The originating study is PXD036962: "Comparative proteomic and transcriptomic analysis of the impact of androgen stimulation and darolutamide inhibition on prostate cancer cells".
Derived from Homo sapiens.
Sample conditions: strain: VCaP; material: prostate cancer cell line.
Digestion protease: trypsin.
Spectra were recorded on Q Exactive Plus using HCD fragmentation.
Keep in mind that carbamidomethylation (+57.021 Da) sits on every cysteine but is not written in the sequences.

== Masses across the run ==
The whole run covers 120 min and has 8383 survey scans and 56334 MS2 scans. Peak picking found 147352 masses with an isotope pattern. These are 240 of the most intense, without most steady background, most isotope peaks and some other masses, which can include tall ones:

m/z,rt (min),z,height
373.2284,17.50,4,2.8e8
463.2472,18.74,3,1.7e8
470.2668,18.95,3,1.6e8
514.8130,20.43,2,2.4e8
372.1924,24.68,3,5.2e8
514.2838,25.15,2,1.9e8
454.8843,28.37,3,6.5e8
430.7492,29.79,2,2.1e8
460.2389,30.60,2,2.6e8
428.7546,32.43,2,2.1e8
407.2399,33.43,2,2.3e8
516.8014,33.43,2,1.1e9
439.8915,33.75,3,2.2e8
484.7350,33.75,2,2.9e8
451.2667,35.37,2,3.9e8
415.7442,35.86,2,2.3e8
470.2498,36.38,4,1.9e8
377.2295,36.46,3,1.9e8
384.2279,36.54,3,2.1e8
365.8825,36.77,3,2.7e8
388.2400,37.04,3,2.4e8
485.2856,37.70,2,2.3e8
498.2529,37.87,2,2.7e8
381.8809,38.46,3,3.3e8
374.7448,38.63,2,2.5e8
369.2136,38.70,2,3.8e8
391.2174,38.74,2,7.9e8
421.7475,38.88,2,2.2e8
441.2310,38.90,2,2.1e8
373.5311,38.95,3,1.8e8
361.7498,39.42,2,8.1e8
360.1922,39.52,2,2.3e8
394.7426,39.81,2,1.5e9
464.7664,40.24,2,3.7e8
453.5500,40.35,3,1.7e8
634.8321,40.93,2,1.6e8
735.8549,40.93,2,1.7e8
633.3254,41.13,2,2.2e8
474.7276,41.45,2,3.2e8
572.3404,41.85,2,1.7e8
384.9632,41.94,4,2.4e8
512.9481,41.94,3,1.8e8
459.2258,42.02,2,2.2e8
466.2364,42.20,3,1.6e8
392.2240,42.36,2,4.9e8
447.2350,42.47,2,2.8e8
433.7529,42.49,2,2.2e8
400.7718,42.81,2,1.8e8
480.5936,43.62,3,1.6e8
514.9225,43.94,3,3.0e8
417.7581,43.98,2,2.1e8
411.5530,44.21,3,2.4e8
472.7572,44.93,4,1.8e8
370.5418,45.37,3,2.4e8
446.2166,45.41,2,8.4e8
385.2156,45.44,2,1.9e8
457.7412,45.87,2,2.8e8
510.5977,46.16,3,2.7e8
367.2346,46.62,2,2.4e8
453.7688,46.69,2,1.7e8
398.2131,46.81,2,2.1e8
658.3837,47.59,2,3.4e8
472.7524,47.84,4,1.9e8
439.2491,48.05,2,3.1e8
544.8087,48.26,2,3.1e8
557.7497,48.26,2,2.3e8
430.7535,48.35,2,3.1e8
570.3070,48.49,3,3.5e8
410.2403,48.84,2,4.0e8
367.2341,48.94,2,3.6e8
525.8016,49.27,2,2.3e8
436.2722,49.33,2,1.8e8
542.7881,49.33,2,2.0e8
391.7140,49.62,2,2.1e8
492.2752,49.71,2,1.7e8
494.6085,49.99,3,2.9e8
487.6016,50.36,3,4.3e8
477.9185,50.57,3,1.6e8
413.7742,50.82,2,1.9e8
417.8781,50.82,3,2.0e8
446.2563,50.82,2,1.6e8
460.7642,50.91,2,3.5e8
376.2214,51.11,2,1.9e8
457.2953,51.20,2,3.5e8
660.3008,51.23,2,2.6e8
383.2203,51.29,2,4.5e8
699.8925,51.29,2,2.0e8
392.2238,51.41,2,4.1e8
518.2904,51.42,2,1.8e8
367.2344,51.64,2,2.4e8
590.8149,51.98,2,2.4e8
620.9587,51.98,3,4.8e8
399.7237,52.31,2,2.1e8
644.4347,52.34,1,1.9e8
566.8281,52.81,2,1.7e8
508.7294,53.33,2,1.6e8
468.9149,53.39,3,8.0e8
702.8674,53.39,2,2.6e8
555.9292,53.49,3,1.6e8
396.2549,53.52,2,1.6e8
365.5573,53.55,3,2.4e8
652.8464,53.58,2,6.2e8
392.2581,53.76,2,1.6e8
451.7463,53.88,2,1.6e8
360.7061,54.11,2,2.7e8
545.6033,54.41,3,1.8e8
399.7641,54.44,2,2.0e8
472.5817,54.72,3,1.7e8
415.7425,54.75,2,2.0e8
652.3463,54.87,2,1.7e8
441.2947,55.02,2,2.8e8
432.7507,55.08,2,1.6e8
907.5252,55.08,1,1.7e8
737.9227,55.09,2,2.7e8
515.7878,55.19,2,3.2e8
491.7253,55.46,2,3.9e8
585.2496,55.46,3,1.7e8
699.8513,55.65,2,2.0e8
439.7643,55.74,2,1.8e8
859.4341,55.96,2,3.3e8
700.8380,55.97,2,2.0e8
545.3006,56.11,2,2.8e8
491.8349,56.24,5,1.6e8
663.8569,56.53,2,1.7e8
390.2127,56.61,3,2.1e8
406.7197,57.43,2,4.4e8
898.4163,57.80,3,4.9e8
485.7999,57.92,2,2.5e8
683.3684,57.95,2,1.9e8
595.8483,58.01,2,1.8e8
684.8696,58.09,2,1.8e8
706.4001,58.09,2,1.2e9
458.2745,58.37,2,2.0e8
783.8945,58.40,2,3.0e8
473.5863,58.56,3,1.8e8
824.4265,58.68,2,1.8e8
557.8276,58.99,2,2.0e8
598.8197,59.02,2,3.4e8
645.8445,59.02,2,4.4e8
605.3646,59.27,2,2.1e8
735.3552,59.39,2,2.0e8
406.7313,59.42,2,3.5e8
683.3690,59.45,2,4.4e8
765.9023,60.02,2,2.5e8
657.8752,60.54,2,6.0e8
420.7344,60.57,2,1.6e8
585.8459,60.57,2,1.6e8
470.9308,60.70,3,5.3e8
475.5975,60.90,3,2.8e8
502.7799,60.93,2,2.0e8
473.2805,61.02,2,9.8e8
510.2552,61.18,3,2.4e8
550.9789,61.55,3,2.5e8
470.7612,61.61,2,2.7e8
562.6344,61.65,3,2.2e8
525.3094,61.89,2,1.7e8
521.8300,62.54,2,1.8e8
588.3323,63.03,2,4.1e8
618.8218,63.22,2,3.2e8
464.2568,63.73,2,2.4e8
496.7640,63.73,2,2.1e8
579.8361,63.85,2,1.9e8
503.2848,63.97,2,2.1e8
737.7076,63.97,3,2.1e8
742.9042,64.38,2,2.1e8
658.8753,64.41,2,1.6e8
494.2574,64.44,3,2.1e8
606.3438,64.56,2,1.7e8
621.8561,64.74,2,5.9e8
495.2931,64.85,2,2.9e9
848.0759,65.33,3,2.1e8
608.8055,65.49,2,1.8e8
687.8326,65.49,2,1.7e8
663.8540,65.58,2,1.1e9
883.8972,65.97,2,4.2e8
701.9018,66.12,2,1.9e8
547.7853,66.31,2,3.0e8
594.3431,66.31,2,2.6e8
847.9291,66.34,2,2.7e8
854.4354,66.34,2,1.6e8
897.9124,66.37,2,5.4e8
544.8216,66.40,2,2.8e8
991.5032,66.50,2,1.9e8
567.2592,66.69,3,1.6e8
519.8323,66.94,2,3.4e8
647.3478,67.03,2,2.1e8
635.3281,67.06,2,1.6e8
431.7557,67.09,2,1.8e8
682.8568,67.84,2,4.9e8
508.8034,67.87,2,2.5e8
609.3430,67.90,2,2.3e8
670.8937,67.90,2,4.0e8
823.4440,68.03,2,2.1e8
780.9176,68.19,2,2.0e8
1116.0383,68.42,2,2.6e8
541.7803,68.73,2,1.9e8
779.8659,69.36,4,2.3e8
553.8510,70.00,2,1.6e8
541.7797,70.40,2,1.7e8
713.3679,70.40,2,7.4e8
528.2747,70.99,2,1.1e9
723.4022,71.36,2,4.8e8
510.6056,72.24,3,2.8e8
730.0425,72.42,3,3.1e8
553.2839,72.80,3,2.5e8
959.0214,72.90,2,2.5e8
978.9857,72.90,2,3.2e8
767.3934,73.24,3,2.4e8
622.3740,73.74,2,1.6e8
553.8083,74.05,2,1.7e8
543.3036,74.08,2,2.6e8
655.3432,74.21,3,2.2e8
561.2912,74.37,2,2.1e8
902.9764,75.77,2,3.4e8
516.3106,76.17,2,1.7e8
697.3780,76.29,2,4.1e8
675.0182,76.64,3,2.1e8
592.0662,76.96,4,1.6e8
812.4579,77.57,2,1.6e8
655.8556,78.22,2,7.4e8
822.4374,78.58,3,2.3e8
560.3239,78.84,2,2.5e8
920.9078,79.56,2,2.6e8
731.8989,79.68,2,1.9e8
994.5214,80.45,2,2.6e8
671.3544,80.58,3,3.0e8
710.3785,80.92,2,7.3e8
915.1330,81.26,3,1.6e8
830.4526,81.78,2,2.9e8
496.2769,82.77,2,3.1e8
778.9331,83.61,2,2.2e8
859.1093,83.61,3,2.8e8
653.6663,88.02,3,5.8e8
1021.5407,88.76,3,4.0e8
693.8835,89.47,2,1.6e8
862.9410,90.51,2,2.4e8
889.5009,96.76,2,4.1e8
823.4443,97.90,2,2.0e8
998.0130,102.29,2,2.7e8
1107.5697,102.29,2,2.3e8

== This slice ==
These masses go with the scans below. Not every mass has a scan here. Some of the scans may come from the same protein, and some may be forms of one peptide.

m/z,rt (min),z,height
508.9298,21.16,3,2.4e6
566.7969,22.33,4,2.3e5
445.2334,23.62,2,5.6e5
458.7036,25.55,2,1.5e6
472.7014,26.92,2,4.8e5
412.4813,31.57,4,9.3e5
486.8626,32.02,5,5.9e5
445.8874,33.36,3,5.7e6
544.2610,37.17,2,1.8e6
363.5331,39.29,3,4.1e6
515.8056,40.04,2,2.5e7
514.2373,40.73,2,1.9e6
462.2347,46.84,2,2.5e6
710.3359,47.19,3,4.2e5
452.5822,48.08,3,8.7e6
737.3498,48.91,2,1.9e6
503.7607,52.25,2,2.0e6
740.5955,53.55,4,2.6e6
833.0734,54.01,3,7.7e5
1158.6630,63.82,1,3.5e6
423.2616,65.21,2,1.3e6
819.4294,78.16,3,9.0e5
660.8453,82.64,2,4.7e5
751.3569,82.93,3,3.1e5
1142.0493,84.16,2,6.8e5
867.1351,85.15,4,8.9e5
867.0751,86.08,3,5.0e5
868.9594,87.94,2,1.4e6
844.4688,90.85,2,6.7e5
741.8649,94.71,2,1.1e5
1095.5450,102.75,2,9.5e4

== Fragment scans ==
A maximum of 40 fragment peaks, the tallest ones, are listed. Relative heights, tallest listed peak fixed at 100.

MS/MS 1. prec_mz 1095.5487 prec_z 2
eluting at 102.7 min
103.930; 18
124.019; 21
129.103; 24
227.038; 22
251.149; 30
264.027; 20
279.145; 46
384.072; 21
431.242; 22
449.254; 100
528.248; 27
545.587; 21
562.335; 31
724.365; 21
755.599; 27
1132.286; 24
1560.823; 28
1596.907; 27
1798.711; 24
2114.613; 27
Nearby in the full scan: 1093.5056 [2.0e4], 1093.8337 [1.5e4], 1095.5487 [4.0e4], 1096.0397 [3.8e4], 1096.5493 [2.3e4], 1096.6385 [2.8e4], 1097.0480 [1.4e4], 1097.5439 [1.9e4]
Identified fragments:
528.248: y4
279.145: b2
449.254: b4
562.335: b5
129.103: y1-H2O
431.242: b4-H2O
251.149: a2
Candidates, best first:
#1 (fo)-LHLGIPEAVFVEDVDSFM(ox)K	35%
#2 none of these	65%
Source protein: Prefoldin subunit 3 (VBP1, P61758), if the peptide is right

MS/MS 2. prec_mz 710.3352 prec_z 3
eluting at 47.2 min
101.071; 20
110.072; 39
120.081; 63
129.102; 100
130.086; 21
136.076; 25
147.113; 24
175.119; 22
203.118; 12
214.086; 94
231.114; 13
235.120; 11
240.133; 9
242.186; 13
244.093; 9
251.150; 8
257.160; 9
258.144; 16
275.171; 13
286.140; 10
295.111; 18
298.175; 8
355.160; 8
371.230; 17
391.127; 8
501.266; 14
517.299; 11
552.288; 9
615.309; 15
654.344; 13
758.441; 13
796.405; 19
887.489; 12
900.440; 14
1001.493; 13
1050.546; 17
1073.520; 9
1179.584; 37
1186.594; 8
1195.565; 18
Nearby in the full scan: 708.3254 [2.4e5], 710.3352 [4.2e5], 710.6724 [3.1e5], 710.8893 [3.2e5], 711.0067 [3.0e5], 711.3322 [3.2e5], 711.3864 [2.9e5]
Identified fragments:
147.113: y1
275.171: y2
501.266: y4
615.309: y5
900.440: y8
1001.493: y9
1195.565: y11
796.405: y15²⁺
295.111: b2
129.102: y1-H2O
130.086: y1-NH3
257.160: y2-H2O
258.144: y2-NH3
231.114: b2-CH4SO
286.140: int GLD
298.175: int PSL
355.160: int PEQ
391.127: int M(ox)QD
101.071: imm Q
110.072: imm H
120.081: imm F
Candidates, best first:
#1 FM(ox)QDPSLVGHTGLDNPEQK	99%
Source protein: NEDD4-binding protein 2 (N4BP2, Q86UW6)

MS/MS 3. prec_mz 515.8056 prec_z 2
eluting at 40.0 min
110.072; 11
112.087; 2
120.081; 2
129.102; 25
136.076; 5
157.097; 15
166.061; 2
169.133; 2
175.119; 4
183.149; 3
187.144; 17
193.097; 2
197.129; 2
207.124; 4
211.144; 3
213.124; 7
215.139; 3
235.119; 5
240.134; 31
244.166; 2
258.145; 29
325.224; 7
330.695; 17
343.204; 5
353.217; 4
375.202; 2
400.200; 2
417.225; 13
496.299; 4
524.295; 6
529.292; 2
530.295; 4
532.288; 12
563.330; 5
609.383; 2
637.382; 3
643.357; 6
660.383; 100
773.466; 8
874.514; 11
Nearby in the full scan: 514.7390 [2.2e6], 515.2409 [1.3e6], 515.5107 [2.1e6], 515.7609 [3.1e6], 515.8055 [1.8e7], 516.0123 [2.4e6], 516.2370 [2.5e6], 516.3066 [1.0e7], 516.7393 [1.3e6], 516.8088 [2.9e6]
Identified fragments:
244.166: y2
563.330: y4
660.383: y5
330.695: y5²⁺
773.466: y6
874.514: y7
157.097: b2
258.145: b3
643.357: y5-NH3
240.134: b3-H2O
353.217: b4-H2O
129.102: a2
183.149: int IP-CO
187.144: int TI-CO
197.129: int TI-H2O
211.144: int IP
215.139: int TI
417.225: int PYR
112.087: imm R-NH3
136.076: imm Y
Candidates, best first:
#1 GVTIPYRPK	99%
Source protein: Poly(rC)-binding protein 2 (PCBP2, Q15366)

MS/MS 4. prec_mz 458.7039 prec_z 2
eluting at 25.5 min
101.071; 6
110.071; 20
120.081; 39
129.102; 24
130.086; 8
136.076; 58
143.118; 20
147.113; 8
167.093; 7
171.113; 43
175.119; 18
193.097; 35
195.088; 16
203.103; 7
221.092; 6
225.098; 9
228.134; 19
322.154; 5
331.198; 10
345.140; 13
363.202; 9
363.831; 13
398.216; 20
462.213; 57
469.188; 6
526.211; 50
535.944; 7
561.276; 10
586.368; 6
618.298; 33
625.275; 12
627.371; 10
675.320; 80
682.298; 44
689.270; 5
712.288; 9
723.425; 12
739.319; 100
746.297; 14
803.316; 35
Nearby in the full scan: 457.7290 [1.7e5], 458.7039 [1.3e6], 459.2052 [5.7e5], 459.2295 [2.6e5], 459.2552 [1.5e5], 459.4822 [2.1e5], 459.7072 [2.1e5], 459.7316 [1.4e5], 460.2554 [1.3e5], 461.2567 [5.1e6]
Identified fragments:
175.119: y1
322.154: y2
469.188: y3
526.211: y4
689.270: y5
345.140: y5²⁺
746.297: y6
803.316: y7
171.113: b2
228.134: b3
462.213: y4-CH4SO
625.275: y5-CH4SO
682.298: y6-CH4SO
739.319: y7-CH4SO
143.118: a2
136.076: imm Y
Candidates, best first:
#1 LGGYGM(ox)M(ox)R	99%
Source protein: NADH-ubiquinone oxidoreductase chain 4 (MT-ND4, P03905)

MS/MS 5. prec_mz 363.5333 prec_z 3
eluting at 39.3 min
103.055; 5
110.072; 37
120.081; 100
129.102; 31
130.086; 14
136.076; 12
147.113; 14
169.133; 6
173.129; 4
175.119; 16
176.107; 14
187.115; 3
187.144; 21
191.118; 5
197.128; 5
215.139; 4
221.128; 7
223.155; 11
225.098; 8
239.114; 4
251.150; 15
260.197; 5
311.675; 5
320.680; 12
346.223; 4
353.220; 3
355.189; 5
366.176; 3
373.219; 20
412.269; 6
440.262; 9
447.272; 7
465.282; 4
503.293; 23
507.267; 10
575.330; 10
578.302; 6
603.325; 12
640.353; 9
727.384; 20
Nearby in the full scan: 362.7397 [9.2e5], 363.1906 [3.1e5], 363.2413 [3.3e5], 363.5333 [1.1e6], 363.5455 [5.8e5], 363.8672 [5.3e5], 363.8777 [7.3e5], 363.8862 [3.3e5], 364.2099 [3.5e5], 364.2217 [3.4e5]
Identified fragments:
175.119: y1
503.293: y4
640.353: y5
320.680: y5²⁺
727.384: y6
311.675: y5-H2O²⁺
355.189: y6-H2O²⁺
221.128: a2
187.144: int TL-CO
197.128: int TL-H2O
215.139: int TL
225.098: int SH
110.072: imm H
120.081: imm F
Candidates, best first:
#1 FTLSHSQLR	99%
Source protein: E1A-binding protein p400 (EP400, Q96L91)

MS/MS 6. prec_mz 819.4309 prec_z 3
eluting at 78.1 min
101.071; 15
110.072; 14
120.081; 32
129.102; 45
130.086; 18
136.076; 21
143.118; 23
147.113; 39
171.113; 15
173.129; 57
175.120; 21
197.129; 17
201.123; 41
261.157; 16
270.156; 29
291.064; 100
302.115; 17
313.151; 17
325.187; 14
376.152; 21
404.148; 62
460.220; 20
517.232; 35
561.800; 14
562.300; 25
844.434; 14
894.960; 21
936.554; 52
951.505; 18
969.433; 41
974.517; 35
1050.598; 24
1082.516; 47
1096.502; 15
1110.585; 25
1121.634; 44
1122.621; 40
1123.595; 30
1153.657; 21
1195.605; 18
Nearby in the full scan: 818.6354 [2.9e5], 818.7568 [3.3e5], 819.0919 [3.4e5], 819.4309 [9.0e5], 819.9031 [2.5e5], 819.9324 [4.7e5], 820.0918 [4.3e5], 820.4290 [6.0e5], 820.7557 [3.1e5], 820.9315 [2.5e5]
Identified fragments:
147.113: y1
261.157: y2
974.517: y9
1096.502: b11
129.102: y1-H2O
130.086: y1-NH3
110.072: imm H
Candidates, best first:
#1 GTHM(ox)GPSEIGLLATVGVTEVEVNK picked at isotope +2	45%
#2 none of these	55%
Source protein: Gephyrin (GPHN, Q9NQX3), if the peptide is right

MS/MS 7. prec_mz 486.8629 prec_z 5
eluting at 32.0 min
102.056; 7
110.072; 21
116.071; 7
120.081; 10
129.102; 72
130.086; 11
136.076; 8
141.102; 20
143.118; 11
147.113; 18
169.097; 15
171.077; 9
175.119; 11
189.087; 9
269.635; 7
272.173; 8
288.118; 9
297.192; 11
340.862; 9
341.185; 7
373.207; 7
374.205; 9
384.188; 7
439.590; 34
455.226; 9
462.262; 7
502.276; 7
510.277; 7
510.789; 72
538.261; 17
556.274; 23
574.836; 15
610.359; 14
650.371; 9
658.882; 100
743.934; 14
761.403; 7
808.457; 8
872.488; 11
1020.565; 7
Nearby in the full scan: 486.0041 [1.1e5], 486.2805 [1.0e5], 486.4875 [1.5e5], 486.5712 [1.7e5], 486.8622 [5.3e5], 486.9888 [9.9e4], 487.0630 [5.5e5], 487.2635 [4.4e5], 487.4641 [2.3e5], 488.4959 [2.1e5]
Identified fragments:
175.119: y1
272.173: y2
462.262: y8²⁺
1020.565: y9
510.789: y9²⁺
340.862: y9³⁺
574.836: y10²⁺
610.359: y11²⁺
658.882: y12²⁺
439.590: y12³⁺
743.934: y14²⁺
808.457: y15²⁺
169.097: b2
341.185: b4
455.226: b5
556.274: b6
502.276: y9-NH3²⁺
650.371: y12-NH3²⁺
538.261: b6-H2O
141.102: a2
171.077: int ST-H2O
189.087: int ST
288.118: int TEG
297.192: int PAK
384.188: int PTAN
102.056: imm E
110.072: imm H
Candidates, best first:
#1 APTANTASTEGLPAKPGSHTLRPR	99%
Source protein: Serine/threonine-protein kinase MRCK gamma (CDC42BPG, Q6DT37)

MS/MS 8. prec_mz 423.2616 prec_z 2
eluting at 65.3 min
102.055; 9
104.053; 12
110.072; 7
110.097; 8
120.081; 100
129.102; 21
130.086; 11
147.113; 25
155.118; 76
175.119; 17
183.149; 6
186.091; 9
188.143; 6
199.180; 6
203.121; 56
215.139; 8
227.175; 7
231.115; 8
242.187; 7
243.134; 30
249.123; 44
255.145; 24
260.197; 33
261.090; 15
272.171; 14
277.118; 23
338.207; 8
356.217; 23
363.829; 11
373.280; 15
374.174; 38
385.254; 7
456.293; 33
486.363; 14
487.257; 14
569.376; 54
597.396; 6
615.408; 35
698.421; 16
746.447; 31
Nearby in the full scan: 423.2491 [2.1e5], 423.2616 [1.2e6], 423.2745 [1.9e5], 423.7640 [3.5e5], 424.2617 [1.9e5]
Identified fragments:
147.113: y1
260.197: y2
373.280: y3
486.363: y4
615.408: y5
746.447: y6
231.115: b2
129.102: y1-H2O
130.086: y1-NH3
242.187: y2-H2O
597.396: y5-H2O
203.121: a2
338.207: int ELL-H2O
356.217: int ELL
374.174: int MEL
487.257: int MELL
102.055: imm E
104.053: imm M
Candidates, best first:
#1 VMELLLK	99%
Source protein: Ankyrin-3 (ANK3, Q12955) (or a close relative)

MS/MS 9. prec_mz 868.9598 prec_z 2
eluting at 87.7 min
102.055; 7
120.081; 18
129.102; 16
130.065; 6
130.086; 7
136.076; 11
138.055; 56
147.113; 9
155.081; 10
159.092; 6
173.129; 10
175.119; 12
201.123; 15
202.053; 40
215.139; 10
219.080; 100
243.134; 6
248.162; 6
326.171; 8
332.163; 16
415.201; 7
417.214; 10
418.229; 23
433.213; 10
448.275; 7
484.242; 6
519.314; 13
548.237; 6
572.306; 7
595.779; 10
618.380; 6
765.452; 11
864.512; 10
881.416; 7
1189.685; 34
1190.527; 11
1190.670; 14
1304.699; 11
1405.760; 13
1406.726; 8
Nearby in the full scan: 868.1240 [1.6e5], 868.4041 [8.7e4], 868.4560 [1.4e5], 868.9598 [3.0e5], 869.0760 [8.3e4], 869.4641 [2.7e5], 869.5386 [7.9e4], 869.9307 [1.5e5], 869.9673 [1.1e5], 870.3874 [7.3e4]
Identified fragments:
147.113: y1
248.162: y2
448.275: y4
519.314: y5
618.380: y6
765.452: y7
864.512: y8
1189.685: y11
1304.699: y12
1405.760: y13
219.080: b2
332.163: b3
433.213: b4
548.237: b5
129.102: y1-H2O
130.086: y1-NH3
155.081: b2-CH4SO
415.201: b4-H2O
484.242: b5-CH4SO
173.129: int SL-CO
201.123: int SL
215.139: int IT
326.171: int PEV
572.306: int PEVVF
102.055: imm E
120.081: imm F
Candidates, best first:
#1 AM(ox)ITDPEVVFVASLTK	99%
Source protein: Intermembrane lipid transfer protein VPS13C (VPS13C, Q709C8)

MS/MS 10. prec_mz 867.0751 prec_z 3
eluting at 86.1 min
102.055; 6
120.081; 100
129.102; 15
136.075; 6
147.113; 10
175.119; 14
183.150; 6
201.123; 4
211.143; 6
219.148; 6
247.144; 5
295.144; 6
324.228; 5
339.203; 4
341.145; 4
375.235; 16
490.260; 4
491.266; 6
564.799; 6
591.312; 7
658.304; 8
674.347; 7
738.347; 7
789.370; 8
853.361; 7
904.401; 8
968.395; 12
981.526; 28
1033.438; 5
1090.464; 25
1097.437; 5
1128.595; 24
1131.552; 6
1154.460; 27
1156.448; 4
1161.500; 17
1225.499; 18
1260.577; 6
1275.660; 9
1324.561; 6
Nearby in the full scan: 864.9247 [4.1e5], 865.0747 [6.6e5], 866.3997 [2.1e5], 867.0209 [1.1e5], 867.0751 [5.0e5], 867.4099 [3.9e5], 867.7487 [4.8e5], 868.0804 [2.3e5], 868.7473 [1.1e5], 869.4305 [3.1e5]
Identified fragments:
175.119: y1
375.235: y3
490.260: y4
591.312: y5
738.347: y6
853.361: y7
968.395: y8
1097.437: y9
1154.460: y10
1225.499: y11
1324.561: y12
658.304: b6
981.526: b9
491.266: b9²⁺
1128.595: b10
564.799: b10²⁺
1275.660: b11
674.347: y6-CH4SO
789.370: y7-CH4SO
904.401: y8-CH4SO
1033.438: y9-CH4SO
1090.464: y10-CH4SO
1161.500: y11-CH4SO
1260.577: y12-CH4SO
183.150: int PL-CO
201.123: int SL
211.143: int PL
219.148: int FV-CO
247.144: int FV
295.144: int FF
324.228: int PLL
102.055: imm E
120.081: imm F
Candidates, best first:
#1 AKEEEAPLLFFVAGEDDM(ox)TDSLR	90%
Source protein: Nucleoredoxin (NXN, Q6DKJ4)

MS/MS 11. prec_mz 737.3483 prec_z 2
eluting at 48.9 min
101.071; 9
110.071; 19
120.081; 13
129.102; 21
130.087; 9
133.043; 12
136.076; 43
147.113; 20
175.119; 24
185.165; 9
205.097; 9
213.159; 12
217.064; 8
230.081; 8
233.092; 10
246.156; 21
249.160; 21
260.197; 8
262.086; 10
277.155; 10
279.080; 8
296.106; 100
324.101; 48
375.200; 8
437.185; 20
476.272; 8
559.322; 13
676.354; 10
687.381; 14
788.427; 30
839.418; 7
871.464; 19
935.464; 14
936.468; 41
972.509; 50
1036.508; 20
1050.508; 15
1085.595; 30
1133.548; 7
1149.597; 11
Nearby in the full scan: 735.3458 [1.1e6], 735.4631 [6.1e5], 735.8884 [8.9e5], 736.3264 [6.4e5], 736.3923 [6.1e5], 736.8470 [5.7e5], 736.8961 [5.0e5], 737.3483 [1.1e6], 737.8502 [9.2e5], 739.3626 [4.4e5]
Identified fragments:
147.113: y1
260.197: y2
476.272: y4
676.354: y6
839.418: y7
936.468: y8
1050.508: y9
277.155: b2
129.102: y1-H2O
130.087: y1-NH3
1133.548: y10-CH4SO
249.160: a2
136.076: imm Y
Candidates, best first:
#1 LYM(ox)NPYAESELK	99%
Source protein: Intermembrane lipid transfer protein VPS13C (VPS13C, Q709C8)
Probably mixed in: CYLTM(ox)TQALEAR, 2+, precursor 736.85. Ions: y1 175.119, y2 246.156, b2 324.101, y3 375.200, b3 437.185, y5 559.322, y6 687.381, y7 788.427, y8 935.464, y9 1036.508, y10 1149.597

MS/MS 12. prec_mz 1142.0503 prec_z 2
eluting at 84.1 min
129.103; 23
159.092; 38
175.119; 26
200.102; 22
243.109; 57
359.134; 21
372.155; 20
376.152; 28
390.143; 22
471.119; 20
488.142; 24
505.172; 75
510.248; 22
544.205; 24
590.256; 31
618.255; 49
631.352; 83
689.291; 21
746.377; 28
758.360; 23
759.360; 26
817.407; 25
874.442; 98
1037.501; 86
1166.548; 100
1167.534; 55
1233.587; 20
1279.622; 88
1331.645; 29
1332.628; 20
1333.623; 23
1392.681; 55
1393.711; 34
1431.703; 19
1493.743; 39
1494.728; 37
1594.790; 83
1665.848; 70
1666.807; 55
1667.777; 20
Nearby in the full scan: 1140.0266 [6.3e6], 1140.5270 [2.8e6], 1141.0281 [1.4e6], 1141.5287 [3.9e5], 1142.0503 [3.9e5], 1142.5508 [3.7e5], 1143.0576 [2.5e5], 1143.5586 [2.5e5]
Identified fragments:
175.119: y1
631.352: y6
746.377: y7
817.407: y8
874.442: y9
1037.501: y10
1166.548: y11
1279.622: y12
1493.743: y14
1594.790: y15
1665.848: y16
243.109: b2
390.143: b3
505.172: b4
618.255: b5
689.291: b6
510.248: y10-H2O²⁺
488.142: b4-NH3
590.256: a5
376.152: int M(ox)DI
Candidates, best first:
#1 NQM(ox)DIATTLLEYGADANAVTR	99%
Source protein: Ankyrin-3 (ANK3, Q12955)

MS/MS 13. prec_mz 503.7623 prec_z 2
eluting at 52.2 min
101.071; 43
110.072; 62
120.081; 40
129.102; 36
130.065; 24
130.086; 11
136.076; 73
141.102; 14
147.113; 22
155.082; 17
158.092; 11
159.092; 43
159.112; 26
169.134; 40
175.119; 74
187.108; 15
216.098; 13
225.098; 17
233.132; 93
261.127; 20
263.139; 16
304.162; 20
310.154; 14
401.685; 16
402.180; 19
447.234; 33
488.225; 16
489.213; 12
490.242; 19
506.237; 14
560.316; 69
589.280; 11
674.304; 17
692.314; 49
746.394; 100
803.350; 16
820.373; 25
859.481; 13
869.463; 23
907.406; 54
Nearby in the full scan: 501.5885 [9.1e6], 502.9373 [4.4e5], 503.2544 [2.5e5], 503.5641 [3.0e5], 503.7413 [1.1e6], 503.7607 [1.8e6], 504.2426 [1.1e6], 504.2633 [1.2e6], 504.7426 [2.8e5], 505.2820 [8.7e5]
Identified fragments:
175.119: y1
447.234: y4
560.316: y5
746.394: y6
859.481: y7
261.127: b2
158.092: y1-NH3
233.132: a2
159.092: imm W
Candidates, best first:
#1 M(ox)LWLNASR	99%
Source protein: FACT complex subunit SSRP1 (SSRP1, Q08945)

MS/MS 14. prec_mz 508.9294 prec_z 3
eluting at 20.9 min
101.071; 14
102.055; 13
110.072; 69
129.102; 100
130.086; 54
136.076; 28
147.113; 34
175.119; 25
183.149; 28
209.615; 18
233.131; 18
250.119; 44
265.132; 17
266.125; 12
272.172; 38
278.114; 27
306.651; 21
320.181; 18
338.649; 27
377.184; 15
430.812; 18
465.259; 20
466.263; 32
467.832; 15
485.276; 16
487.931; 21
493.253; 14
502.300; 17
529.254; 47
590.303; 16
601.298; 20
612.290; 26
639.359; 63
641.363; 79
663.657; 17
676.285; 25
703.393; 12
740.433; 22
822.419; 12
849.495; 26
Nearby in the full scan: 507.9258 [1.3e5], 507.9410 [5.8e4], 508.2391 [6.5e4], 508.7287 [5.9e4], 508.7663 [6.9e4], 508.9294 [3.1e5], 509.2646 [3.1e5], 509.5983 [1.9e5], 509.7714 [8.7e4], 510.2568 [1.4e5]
Identified fragments:
147.113: y1
502.300: y4
639.359: y5
320.181: y5²⁺
849.495: y7
529.254: b4
265.132: b4²⁺
676.285: b5
338.649: b5²⁺
129.102: y1-H2O
130.086: y1-NH3
485.276: y4-NH3
465.259: b4-CH4SO
612.290: b5-CH4SO
493.253: int IHQN
590.303: int PIHQN
703.393: int PIHQNL
101.071: imm Q
110.072: imm H
Candidates, best first:
#1 M(ox)RPQM(ox)PIHQNLK	90%
Source protein: Phosphatidylinositol-3-phosphate phosphatase MTMR1 (MTMR1, Q13613)

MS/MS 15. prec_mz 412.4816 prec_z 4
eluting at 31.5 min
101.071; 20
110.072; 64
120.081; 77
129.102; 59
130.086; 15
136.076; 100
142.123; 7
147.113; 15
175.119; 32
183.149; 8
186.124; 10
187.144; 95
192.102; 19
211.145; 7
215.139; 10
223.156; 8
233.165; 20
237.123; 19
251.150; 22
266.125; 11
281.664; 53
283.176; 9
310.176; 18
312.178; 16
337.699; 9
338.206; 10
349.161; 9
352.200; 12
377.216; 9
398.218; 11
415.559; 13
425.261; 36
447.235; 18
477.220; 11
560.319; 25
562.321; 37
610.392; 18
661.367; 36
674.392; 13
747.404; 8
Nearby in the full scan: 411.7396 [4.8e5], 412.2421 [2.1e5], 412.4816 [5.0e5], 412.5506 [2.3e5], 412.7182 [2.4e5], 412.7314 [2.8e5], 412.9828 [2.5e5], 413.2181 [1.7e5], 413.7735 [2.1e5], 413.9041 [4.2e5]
Identified fragments:
147.113: y1
674.392: y6
337.699: y6²⁺
215.139: b2
129.102: y1-H2O
130.086: y1-NH3
447.235: y4-NH3
560.319: y5-NH3
610.392: y6-CH4SO
187.144: a2
283.176: int PGK
349.161: int PNH
477.220: int PNHQ
101.071: imm Q
110.072: imm H
Candidates, best first:
#1 TIPNHQPGKPLLGM(ox)K	60%
#2 none of these	40%
Source protein: Ubiquinone biosynthesis O-methyltransferase, mitochondrial (COQ3, Q9NZJ6), if the peptide is right

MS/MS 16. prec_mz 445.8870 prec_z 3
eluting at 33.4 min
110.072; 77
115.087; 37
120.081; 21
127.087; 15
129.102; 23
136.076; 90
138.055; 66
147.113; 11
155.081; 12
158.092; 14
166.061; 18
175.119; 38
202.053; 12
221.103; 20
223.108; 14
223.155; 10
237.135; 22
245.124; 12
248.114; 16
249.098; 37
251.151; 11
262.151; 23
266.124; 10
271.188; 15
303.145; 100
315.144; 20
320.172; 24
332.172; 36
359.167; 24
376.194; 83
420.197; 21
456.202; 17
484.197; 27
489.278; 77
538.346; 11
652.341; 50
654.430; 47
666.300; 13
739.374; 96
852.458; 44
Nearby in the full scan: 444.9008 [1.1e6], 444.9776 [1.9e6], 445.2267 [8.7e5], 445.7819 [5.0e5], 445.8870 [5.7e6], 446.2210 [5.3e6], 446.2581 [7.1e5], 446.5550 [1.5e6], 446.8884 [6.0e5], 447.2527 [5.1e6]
Identified fragments:
175.119: y1
262.151: y2
376.194: y3
489.278: y4
652.341: y5
739.374: y6
852.458: y7
484.197: b4
158.092: y1-NH3
245.124: y2-NH3
359.167: y3-NH3
155.081: b2-CH4SO
420.197: b4-CH4SO
666.300: b6-H2O
456.202: a4
223.155: int HI-CO
251.151: int HI
266.124: int QH
110.072: imm H
136.076: imm Y
Candidates, best first:
#1 AM(ox)QHISYLNSR	99%
Source protein: Calsyntenin-1 (CLSTN1, O94985)

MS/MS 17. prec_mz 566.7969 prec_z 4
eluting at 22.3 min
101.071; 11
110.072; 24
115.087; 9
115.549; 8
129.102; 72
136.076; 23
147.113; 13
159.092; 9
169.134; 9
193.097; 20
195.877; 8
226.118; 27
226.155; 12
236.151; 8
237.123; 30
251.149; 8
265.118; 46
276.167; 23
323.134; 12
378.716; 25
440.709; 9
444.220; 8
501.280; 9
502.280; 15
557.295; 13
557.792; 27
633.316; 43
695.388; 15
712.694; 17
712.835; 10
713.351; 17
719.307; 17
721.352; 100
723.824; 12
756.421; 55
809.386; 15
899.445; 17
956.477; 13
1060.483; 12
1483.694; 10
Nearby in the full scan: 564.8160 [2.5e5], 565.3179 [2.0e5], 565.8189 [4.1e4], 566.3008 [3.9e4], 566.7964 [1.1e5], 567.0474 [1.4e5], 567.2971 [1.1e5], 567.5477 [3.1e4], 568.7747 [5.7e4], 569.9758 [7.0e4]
Identified fragments:
633.316: y5
1060.483: y9
721.352: y12²⁺
899.445: y15²⁺
712.694: y18³⁺
226.155: b2
695.388: b6
712.835: y12-NH3²⁺
101.071: imm Q
Candidates, best first:
#1 KPQLNNKPQRPSQN(deam)GCQIR	90%
Source protein: Paired amphipathic helix protein Sin3a (SIN3A, Q96ST3)

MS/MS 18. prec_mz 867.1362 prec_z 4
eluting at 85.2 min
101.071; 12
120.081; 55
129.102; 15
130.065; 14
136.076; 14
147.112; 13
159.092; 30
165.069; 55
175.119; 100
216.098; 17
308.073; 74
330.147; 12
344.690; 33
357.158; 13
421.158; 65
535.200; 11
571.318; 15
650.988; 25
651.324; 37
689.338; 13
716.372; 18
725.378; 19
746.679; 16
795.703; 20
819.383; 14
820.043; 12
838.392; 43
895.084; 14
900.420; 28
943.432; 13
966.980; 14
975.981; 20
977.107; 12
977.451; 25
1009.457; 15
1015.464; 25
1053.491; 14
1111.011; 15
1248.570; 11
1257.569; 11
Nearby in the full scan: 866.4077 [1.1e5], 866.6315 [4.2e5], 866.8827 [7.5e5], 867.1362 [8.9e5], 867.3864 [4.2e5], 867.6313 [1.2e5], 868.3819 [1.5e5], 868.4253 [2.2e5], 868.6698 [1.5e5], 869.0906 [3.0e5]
Identified fragments:
175.119: y1
344.690: y5²⁺
725.378: y11²⁺
975.981: y16²⁺
650.988: y16³⁺
689.338: y17³⁺
746.679: y19³⁺
795.703: y20³⁺
819.383: y21³⁺
838.392: y22³⁺
900.420: y23³⁺
943.432: y24³⁺
977.107: y25³⁺
308.073: b2
421.158: b3
535.200: b4
716.372: y11-H2O²⁺
966.980: y16-H2O²⁺
1111.011: y19-NH3²⁺
1248.570: y22-NH3²⁺
357.158: b3-CH4SO
216.098: int NT
120.081: imm F
159.092: imm W
651.324: y16³⁺+i
Candidates, best first:
#1 M(ox)CINTEWGAFGDDGSLEDIRTEFDREIDR picked at isotope +2	99%
Source protein: Hexokinase-1 (HK1, P19367)

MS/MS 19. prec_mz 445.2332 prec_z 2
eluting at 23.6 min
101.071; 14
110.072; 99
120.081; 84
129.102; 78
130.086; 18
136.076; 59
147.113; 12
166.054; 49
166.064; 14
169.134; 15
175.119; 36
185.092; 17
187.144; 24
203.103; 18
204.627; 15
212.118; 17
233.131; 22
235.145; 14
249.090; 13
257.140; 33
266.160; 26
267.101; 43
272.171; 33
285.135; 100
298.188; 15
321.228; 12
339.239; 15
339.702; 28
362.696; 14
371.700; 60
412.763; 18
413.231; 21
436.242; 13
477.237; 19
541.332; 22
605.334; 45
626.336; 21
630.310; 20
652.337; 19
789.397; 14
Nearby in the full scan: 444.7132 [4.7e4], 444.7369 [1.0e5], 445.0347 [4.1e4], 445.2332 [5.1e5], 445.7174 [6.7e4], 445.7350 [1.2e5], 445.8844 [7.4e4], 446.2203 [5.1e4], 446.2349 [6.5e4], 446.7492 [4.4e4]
Identified fragments:
166.054: y1
267.101: y2
477.237: y4
605.334: y5
371.700: y6²⁺
285.135: b2
413.231: b3
203.103: y2-CH4SO
249.090: y2-H2O
541.332: y5-CH4SO
339.702: y6-CH4SO²⁺
362.696: y6-H2O²⁺
257.140: a2
266.160: int HK
339.239: int KPI
110.072: imm H
120.081: imm F
Candidates, best first:
#1 FHKPITM(ox)	99%
Source protein: Ankyrin-3 (ANK3, Q12955) (or a close relative)

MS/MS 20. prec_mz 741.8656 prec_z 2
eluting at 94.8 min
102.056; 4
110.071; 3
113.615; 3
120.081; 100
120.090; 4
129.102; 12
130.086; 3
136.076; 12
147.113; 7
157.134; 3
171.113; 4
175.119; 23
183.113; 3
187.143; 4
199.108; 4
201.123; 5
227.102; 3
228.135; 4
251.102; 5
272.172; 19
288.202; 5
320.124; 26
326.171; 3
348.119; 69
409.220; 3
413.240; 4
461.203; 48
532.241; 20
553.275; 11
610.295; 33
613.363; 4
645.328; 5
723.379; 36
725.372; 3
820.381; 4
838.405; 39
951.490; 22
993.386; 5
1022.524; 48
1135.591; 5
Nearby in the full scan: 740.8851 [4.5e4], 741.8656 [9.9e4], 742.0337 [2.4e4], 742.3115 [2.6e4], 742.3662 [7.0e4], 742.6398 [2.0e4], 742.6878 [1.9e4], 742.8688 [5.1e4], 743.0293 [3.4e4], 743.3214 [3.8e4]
Identified fragments:
175.119: y1
409.220: y3
553.275: y5
610.295: y6
723.379: y7
838.405: y8
951.490: y9
1022.524: y10
348.119: b3
461.203: b4
532.241: b5
645.328: b6
320.124: a3
171.113: int LG
228.135: int LGG
413.240: int IALD
120.081: imm F
Candidates, best first:
#1 (fo)-GDFIALDLGGSSFR	85%
#2 none of these	15%
Source protein: Hexokinase-1 (HK1, P19367)

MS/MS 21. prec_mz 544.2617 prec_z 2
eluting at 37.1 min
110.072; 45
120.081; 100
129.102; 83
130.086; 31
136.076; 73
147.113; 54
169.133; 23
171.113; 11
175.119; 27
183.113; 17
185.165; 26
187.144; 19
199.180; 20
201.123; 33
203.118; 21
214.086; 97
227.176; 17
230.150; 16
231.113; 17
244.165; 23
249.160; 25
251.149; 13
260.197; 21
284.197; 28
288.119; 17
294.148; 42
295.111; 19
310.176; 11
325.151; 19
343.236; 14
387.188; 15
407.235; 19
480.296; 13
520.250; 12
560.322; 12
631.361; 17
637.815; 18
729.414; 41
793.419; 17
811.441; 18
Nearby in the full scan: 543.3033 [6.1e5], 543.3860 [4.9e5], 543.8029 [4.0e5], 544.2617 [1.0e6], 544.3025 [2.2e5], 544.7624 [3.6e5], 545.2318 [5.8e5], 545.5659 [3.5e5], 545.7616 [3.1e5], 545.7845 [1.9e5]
Identified fragments:
147.113: y1
294.148: y2
407.235: y3
793.419: y7
295.111: b2
129.102: y1-H2O
130.086: y1-NH3
230.150: y2-CH4SO
343.236: y3-CH4SO
729.414: y7-CH4SO
231.113: b2-CH4SO
284.197: int AVI
288.119: int SEA
387.188: int SEAV
120.081: imm F
Candidates, best first:
#1 FM(ox)SEAVIM(ox)K	99%
Source protein: Protein-tyrosine kinase 2-beta (PTK2B, Q14289)

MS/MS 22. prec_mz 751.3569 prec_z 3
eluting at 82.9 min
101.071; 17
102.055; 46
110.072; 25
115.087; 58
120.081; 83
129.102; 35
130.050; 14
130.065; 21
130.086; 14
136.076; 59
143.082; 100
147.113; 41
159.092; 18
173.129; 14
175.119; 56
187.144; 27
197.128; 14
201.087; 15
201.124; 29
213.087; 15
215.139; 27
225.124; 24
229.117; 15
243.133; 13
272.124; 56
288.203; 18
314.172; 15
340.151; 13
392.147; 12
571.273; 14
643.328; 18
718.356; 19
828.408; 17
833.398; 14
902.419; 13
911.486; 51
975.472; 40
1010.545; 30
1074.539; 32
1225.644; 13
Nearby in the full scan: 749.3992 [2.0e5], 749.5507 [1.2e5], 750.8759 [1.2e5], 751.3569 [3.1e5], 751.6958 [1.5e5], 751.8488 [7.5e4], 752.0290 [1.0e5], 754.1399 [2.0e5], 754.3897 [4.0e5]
Identified fragments:
175.119: y1
288.203: y2
643.328: y5
828.408: y7
975.472: y8
1074.539: y9
718.356: y12²⁺
833.398: y14²⁺
143.082: b2
272.124: b3
1010.545: y9-CH4SO
115.087: a2
201.087: int AE
201.124: int LD-CO
215.139: int EL-CO
229.117: int LD
243.133: int EL
314.172: int AEL
102.055: imm E
110.072: imm H
120.081: imm F
Candidates, best first:
#1 AAELDSTEFDVVFNAAHM(ox)LR	99%
Source protein: Protein O-mannosyl-transferase TMTC2 (TMTC2, Q8N394)

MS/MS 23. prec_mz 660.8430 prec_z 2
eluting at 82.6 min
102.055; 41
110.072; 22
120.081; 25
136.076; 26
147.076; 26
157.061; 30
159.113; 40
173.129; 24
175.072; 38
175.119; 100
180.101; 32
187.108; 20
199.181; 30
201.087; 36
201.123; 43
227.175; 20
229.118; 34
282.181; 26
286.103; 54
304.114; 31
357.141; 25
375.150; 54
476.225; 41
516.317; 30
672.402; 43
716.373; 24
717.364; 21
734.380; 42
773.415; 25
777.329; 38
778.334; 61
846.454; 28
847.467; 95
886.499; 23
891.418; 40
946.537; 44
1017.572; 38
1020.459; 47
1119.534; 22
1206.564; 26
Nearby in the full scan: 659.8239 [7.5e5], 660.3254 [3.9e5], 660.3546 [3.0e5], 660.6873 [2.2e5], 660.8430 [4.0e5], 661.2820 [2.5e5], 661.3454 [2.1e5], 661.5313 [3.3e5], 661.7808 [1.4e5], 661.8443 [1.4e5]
Identified fragments:
175.119: y1
516.317: y4
734.380: y5
847.467: y6
946.537: y7
1017.572: y8
175.072: b2
304.114: b3
375.150: b4
716.373: y5-H2O
717.364: y5-NH3
157.061: b2-H2O
286.103: b3-H2O
357.141: b4-H2O
147.076: a2
201.087: int EA
201.123: int EV-CO
229.118: int EV
102.055: imm E
Candidates, best first:
#1 SSEAVIW(diox)EVLR	90%
Source protein: Melanoma-associated antigen D2 (MAGED2, Q9UNF1)

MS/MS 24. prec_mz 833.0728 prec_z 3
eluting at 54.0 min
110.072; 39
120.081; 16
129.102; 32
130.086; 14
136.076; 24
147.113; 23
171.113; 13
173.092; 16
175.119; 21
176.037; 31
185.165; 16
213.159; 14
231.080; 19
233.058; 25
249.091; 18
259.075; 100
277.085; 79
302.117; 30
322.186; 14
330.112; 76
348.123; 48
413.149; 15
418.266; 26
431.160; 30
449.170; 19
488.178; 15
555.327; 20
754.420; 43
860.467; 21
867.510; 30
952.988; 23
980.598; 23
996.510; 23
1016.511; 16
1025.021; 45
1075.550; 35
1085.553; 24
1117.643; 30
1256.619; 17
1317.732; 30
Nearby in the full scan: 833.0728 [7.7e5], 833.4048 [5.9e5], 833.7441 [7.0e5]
Identified fragments:
147.113: y1
418.266: y4
555.327: y5
754.420: y7
867.510: y8
980.598: y9
1117.643: y10
1317.732: y12
952.988: y18²⁺
996.510: y19²⁺
1025.021: y20²⁺
1075.550: y21²⁺
176.037: b1
277.085: b2
348.123: b3
449.170: b4
129.102: y1-H2O
130.086: y1-NH3
1016.511: y20-NH3²⁺
259.075: b2-H2O
330.112: b3-H2O
431.160: b4-H2O
488.178: b5-H2O
249.091: a2
171.113: int VA
173.092: int TA
110.072: imm H
Candidates, best first:
#1 (fo)-M(ox)TATGSGENSTVAEHLIAQHSAIK	90%
Source protein: COP9 signalosome complex subunit 6 (COPS6, Q7L5N1)

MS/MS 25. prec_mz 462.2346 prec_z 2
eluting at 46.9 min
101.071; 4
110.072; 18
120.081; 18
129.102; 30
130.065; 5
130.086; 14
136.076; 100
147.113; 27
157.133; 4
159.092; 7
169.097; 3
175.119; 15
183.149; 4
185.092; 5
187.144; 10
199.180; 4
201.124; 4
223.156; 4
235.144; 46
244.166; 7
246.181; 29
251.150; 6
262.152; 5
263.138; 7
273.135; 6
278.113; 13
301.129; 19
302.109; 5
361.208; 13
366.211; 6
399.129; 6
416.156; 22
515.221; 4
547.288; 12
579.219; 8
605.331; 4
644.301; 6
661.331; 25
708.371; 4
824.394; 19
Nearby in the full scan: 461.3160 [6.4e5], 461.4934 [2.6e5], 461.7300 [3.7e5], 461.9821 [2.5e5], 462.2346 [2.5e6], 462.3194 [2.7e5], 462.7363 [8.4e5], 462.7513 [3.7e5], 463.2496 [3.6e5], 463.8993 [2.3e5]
Identified fragments:
147.113: y1
246.181: y2
361.208: y3
547.288: y4
661.331: y5
824.394: y6
263.138: b2
129.102: y1-H2O
130.086: y1-NH3
644.301: y5-NH3
235.144: a2
273.135: int NW-CO
278.113: int YN
301.129: int NW
416.156: int NWD
515.221: int NWDV
579.219: int YNWD
136.076: imm Y
159.092: imm W
Candidates, best first:
#1 VYNWDVK	99%
Source protein: Prefoldin subunit 3 (VBP1, P61758)

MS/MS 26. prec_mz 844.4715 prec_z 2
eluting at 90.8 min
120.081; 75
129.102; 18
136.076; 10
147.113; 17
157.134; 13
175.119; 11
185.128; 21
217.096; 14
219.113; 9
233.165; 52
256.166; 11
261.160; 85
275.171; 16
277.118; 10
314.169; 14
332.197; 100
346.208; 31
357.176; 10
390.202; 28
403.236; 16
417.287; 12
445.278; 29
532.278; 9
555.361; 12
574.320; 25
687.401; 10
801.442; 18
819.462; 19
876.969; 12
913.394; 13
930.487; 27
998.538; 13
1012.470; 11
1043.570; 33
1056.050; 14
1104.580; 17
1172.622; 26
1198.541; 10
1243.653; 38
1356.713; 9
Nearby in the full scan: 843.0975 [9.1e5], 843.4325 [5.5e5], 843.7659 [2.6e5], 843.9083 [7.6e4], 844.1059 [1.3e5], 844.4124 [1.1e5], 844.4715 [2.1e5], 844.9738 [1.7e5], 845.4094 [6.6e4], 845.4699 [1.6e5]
Identified fragments:
147.113: y1
275.171: y3
346.208: y4
574.320: y6
687.401: y7
801.442: y8
930.487: y9
1043.570: y10
1172.622: y11
261.160: b2
332.197: b3
445.278: b4
1243.653: b11
129.102: y1-H2O
233.165: a2
417.287: a4
157.134: int AL-CO
185.128: int AL
219.113: int FA
256.166: int ALA
314.169: int LAE
357.176: int LEN
403.236: int FALA
120.081: imm F
Candidates, best first:
#1 LFALAELENIEVAGAK	99%
Source protein: Serine/threonine-protein kinase MRCK gamma (CDC42BPG, Q6DT37)

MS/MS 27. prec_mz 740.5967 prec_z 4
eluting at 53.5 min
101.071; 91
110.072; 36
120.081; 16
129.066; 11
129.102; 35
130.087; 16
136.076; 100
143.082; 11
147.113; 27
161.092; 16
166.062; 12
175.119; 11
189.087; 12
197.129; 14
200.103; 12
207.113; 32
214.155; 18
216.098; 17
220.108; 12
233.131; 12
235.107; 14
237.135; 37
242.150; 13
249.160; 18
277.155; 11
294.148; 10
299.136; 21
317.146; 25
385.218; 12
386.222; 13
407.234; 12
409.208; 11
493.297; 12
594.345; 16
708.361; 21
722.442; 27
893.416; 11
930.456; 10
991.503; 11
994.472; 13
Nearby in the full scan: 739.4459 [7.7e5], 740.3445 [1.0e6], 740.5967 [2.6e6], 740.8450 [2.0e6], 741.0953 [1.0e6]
Identified fragments:
147.113: y1
294.148: y2
407.234: y3
893.416: y7
994.472: y8
189.087: b2
317.146: b3
129.102: y1-H2O
130.087: y1-NH3
299.136: b3-H2O
161.092: a2
101.071: imm Q
110.072: imm H
120.081: imm F
136.076: imm Y
Candidates, best first:
#1 TSQIYAQDENATHTQLYTSHFDLM(ox)K picked at isotope +1	85%
#2 none of these	15%
Source protein: E1A-binding protein p400 (EP400, Q96L91)

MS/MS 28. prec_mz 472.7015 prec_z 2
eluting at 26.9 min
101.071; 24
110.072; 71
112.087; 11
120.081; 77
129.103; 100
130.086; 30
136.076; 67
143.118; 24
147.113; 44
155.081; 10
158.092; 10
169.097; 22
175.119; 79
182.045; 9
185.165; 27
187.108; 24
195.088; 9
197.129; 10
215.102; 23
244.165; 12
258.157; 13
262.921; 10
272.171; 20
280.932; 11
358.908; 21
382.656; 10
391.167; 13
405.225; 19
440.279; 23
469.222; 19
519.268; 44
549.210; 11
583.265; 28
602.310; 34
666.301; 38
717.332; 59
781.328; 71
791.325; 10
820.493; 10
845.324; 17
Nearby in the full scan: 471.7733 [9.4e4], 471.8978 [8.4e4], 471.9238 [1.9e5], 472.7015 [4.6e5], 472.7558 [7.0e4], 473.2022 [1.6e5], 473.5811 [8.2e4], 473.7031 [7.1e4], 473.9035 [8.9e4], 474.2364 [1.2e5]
Identified fragments:
175.119: y1
469.222: y3
583.265: y4
845.324: y6
215.102: b2
158.092: y1-NH3
258.157: y2-CH4SO
405.225: y3-CH4SO
519.268: y4-CH4SO
666.301: y5-CH4SO
781.328: y6-CH4SO
187.108: a2
112.087: imm R-NH3
120.081: imm F
Candidates, best first:
#1 VDM(ox)NFM(ox)R	99%
Source protein: Sodium bicarbonate cotransporter 3 (SLC4A7, Q9Y6M7)

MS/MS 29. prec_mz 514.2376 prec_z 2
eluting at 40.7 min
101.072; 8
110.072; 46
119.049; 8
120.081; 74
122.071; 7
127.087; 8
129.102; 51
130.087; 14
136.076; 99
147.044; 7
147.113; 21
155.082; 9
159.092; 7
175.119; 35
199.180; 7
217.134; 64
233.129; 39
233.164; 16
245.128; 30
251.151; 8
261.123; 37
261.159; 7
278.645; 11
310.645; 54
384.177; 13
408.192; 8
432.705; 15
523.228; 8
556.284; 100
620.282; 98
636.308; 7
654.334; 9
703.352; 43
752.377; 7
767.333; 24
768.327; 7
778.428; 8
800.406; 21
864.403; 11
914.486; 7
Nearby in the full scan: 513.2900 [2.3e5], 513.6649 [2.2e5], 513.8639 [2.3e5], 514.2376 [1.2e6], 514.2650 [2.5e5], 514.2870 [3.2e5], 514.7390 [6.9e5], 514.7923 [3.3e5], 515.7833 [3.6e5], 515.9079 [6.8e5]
Identified fragments:
175.119: y1
523.228: y4
620.282: y5
310.645: y5²⁺
384.177: y6²⁺
864.403: y7
432.705: y7²⁺
261.123: b2
408.192: b3
556.284: y5-CH4SO
278.645: y5-CH4SO²⁺
703.352: y6-CH4SO
800.406: y7-CH4SO
233.129: a2
217.134: int PF-CO
245.128: int PF
120.081: imm F
136.076: imm Y
Candidates, best first:
#1 YPFPM(ox)SNR	99%
Source protein: Phosphatidylcholine transfer protein (PCTP, Q9UKL6)

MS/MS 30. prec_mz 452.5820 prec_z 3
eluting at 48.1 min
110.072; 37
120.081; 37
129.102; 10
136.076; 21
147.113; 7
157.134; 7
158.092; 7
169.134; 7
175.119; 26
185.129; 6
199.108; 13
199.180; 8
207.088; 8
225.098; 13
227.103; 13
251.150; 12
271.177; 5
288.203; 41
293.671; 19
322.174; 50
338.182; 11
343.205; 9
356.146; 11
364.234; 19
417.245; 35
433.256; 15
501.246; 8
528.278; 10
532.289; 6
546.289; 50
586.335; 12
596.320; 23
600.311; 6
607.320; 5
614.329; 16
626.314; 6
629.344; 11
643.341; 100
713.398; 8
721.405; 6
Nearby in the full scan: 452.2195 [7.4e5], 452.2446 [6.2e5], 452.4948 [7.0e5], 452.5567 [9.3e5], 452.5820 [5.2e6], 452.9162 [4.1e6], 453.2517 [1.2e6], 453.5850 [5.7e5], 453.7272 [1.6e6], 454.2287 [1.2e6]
Identified fragments:
175.119: y1
288.203: y2
417.245: y3
546.289: y4
643.341: y5
322.174: y5²⁺
364.234: b3
614.329: b5
713.398: b6
158.092: y1-NH3
271.177: y2-NH3
528.278: y4-H2O
626.314: y5-NH3
433.256: b4-H2O
596.320: b5-H2O
199.180: a2
586.335: a5
199.108: int PE-CO
207.088: int HS-H2O
225.098: int HS
227.103: int PE
251.150: int LH
338.182: int LHS
356.146: int PEE
501.246: int LHSY
110.072: imm H
136.076: imm Y
Candidates, best first:
#1 ILHSYVPEEIR	99%
Source protein: 5-cytosine rRNA methyltransferase NSUN4 (NSUN4, Q96CB9)

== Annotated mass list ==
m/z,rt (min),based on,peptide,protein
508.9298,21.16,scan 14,M(ox)RPQM(ox)PIHQNLK,MTMR1
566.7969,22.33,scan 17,KPQLNNKPQRPSQN(deam)GCQIR,SIN3A
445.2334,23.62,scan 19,FHKPITM(ox),ANK3 (or a close relative)
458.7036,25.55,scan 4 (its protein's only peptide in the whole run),LGGYGM(ox)M(ox)R,MT-ND4 (rests on one peptide)
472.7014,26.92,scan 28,VDM(ox)NFM(ox)R,SLC4A7
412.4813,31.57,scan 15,TIPNHQPGKPLLGM(ox)K (uncertain),"COQ3, if the peptide is right"
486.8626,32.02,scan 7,APTANTASTEGLPAKPGSHTLRPR,CDC42BPG
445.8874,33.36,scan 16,AM(ox)QHISYLNSR,CLSTN1
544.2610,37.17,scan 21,FM(ox)SEAVIM(ox)K,PTK2B
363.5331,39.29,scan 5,FTLSHSQLR,EP400
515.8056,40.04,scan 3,GVTIPYRPK,PCBP2
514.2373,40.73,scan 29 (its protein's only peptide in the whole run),YPFPM(ox)SNR,PCTP (rests on one peptide)
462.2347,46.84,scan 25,VYNWDVK,VBP1
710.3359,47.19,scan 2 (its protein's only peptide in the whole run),FM(ox)QDPSLVGHTGLDNPEQK,N4BP2 (rests on one peptide)
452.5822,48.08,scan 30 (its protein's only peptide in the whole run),ILHSYVPEEIR,NSUN4 (rests on one peptide)
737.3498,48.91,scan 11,LYM(ox)NPYAESELK,VPS13C
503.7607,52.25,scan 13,M(ox)LWLNASR,SSRP1
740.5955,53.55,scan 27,TSQIYAQDENATHTQLYTSHFDLM(ox)K picked at isotope +1,EP400
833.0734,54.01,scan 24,(fo)-M(ox)TATGSGENSTVAEHLIAQHSAIK,COPS6
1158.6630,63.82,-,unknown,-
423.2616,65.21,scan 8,VMELLLK,ANK3 (or a close relative)
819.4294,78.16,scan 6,GTHM(ox)GPSEIGLLATVGVTEVEVNK picked at isotope +2 (only a guess),"GPHN, if the peptide is right"
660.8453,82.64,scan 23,SSEAVIW(diox)EVLR,MAGED2
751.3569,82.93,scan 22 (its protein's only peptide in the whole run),AAELDSTEFDVVFNAAHM(ox)LR,TMTC2 (rests on one peptide)
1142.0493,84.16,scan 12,NQM(ox)DIATTLLEYGADANAVTR,ANK3
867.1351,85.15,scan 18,M(ox)CINTEWGAFGDDGSLEDIRTEFDREIDR picked at isotope +2,HK1
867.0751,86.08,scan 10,AKEEEAPLLFFVAGEDDM(ox)TDSLR,NXN
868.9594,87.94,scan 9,AM(ox)ITDPEVVFVASLTK,VPS13C
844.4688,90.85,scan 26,LFALAELENIEVAGAK,CDC42BPG
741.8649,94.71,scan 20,(fo)-GDFIALDLGGSSFR,HK1
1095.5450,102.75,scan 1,(fo)-LHLGIPEAVFVEDVDSFM(ox)K (only a guess),"VBP1, if the peptide is right"

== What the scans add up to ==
- Scans 5 and 27: 2 peptides of E1A-binding protein p400 (EP400, Q96L91). These scans cover residues 1635-1643 and 2445-2469 of its 3159 residues.
- Scans 7 and 26: 2 peptides of Serine/threonine-protein kinase MRCK gamma (CDC42BPG, Q6DT37). These scans cover residues 861-884 and 1157-1172 of its 1551 residues.
- Scans 8, 12 and 19: 3 peptides of Ankyrin-3 (ANK3, Q12955). These scans cover residues 415-421, 642-662 and 1212-1218 of its 4377 residues. 2 of the peptides could also come from a close relative.
- Scans 9 and 11: 2 peptides of Intermembrane lipid transfer protein VPS13C (VPS13C, Q709C8). These scans cover residues 305-316 and 2107-2122 of its 3753 residues.
- Scans 18 and 20: 2 peptides of Hexokinase-1 (HK1, P19367). These scans cover residues 78-91 and 255-283 of its 917 residues.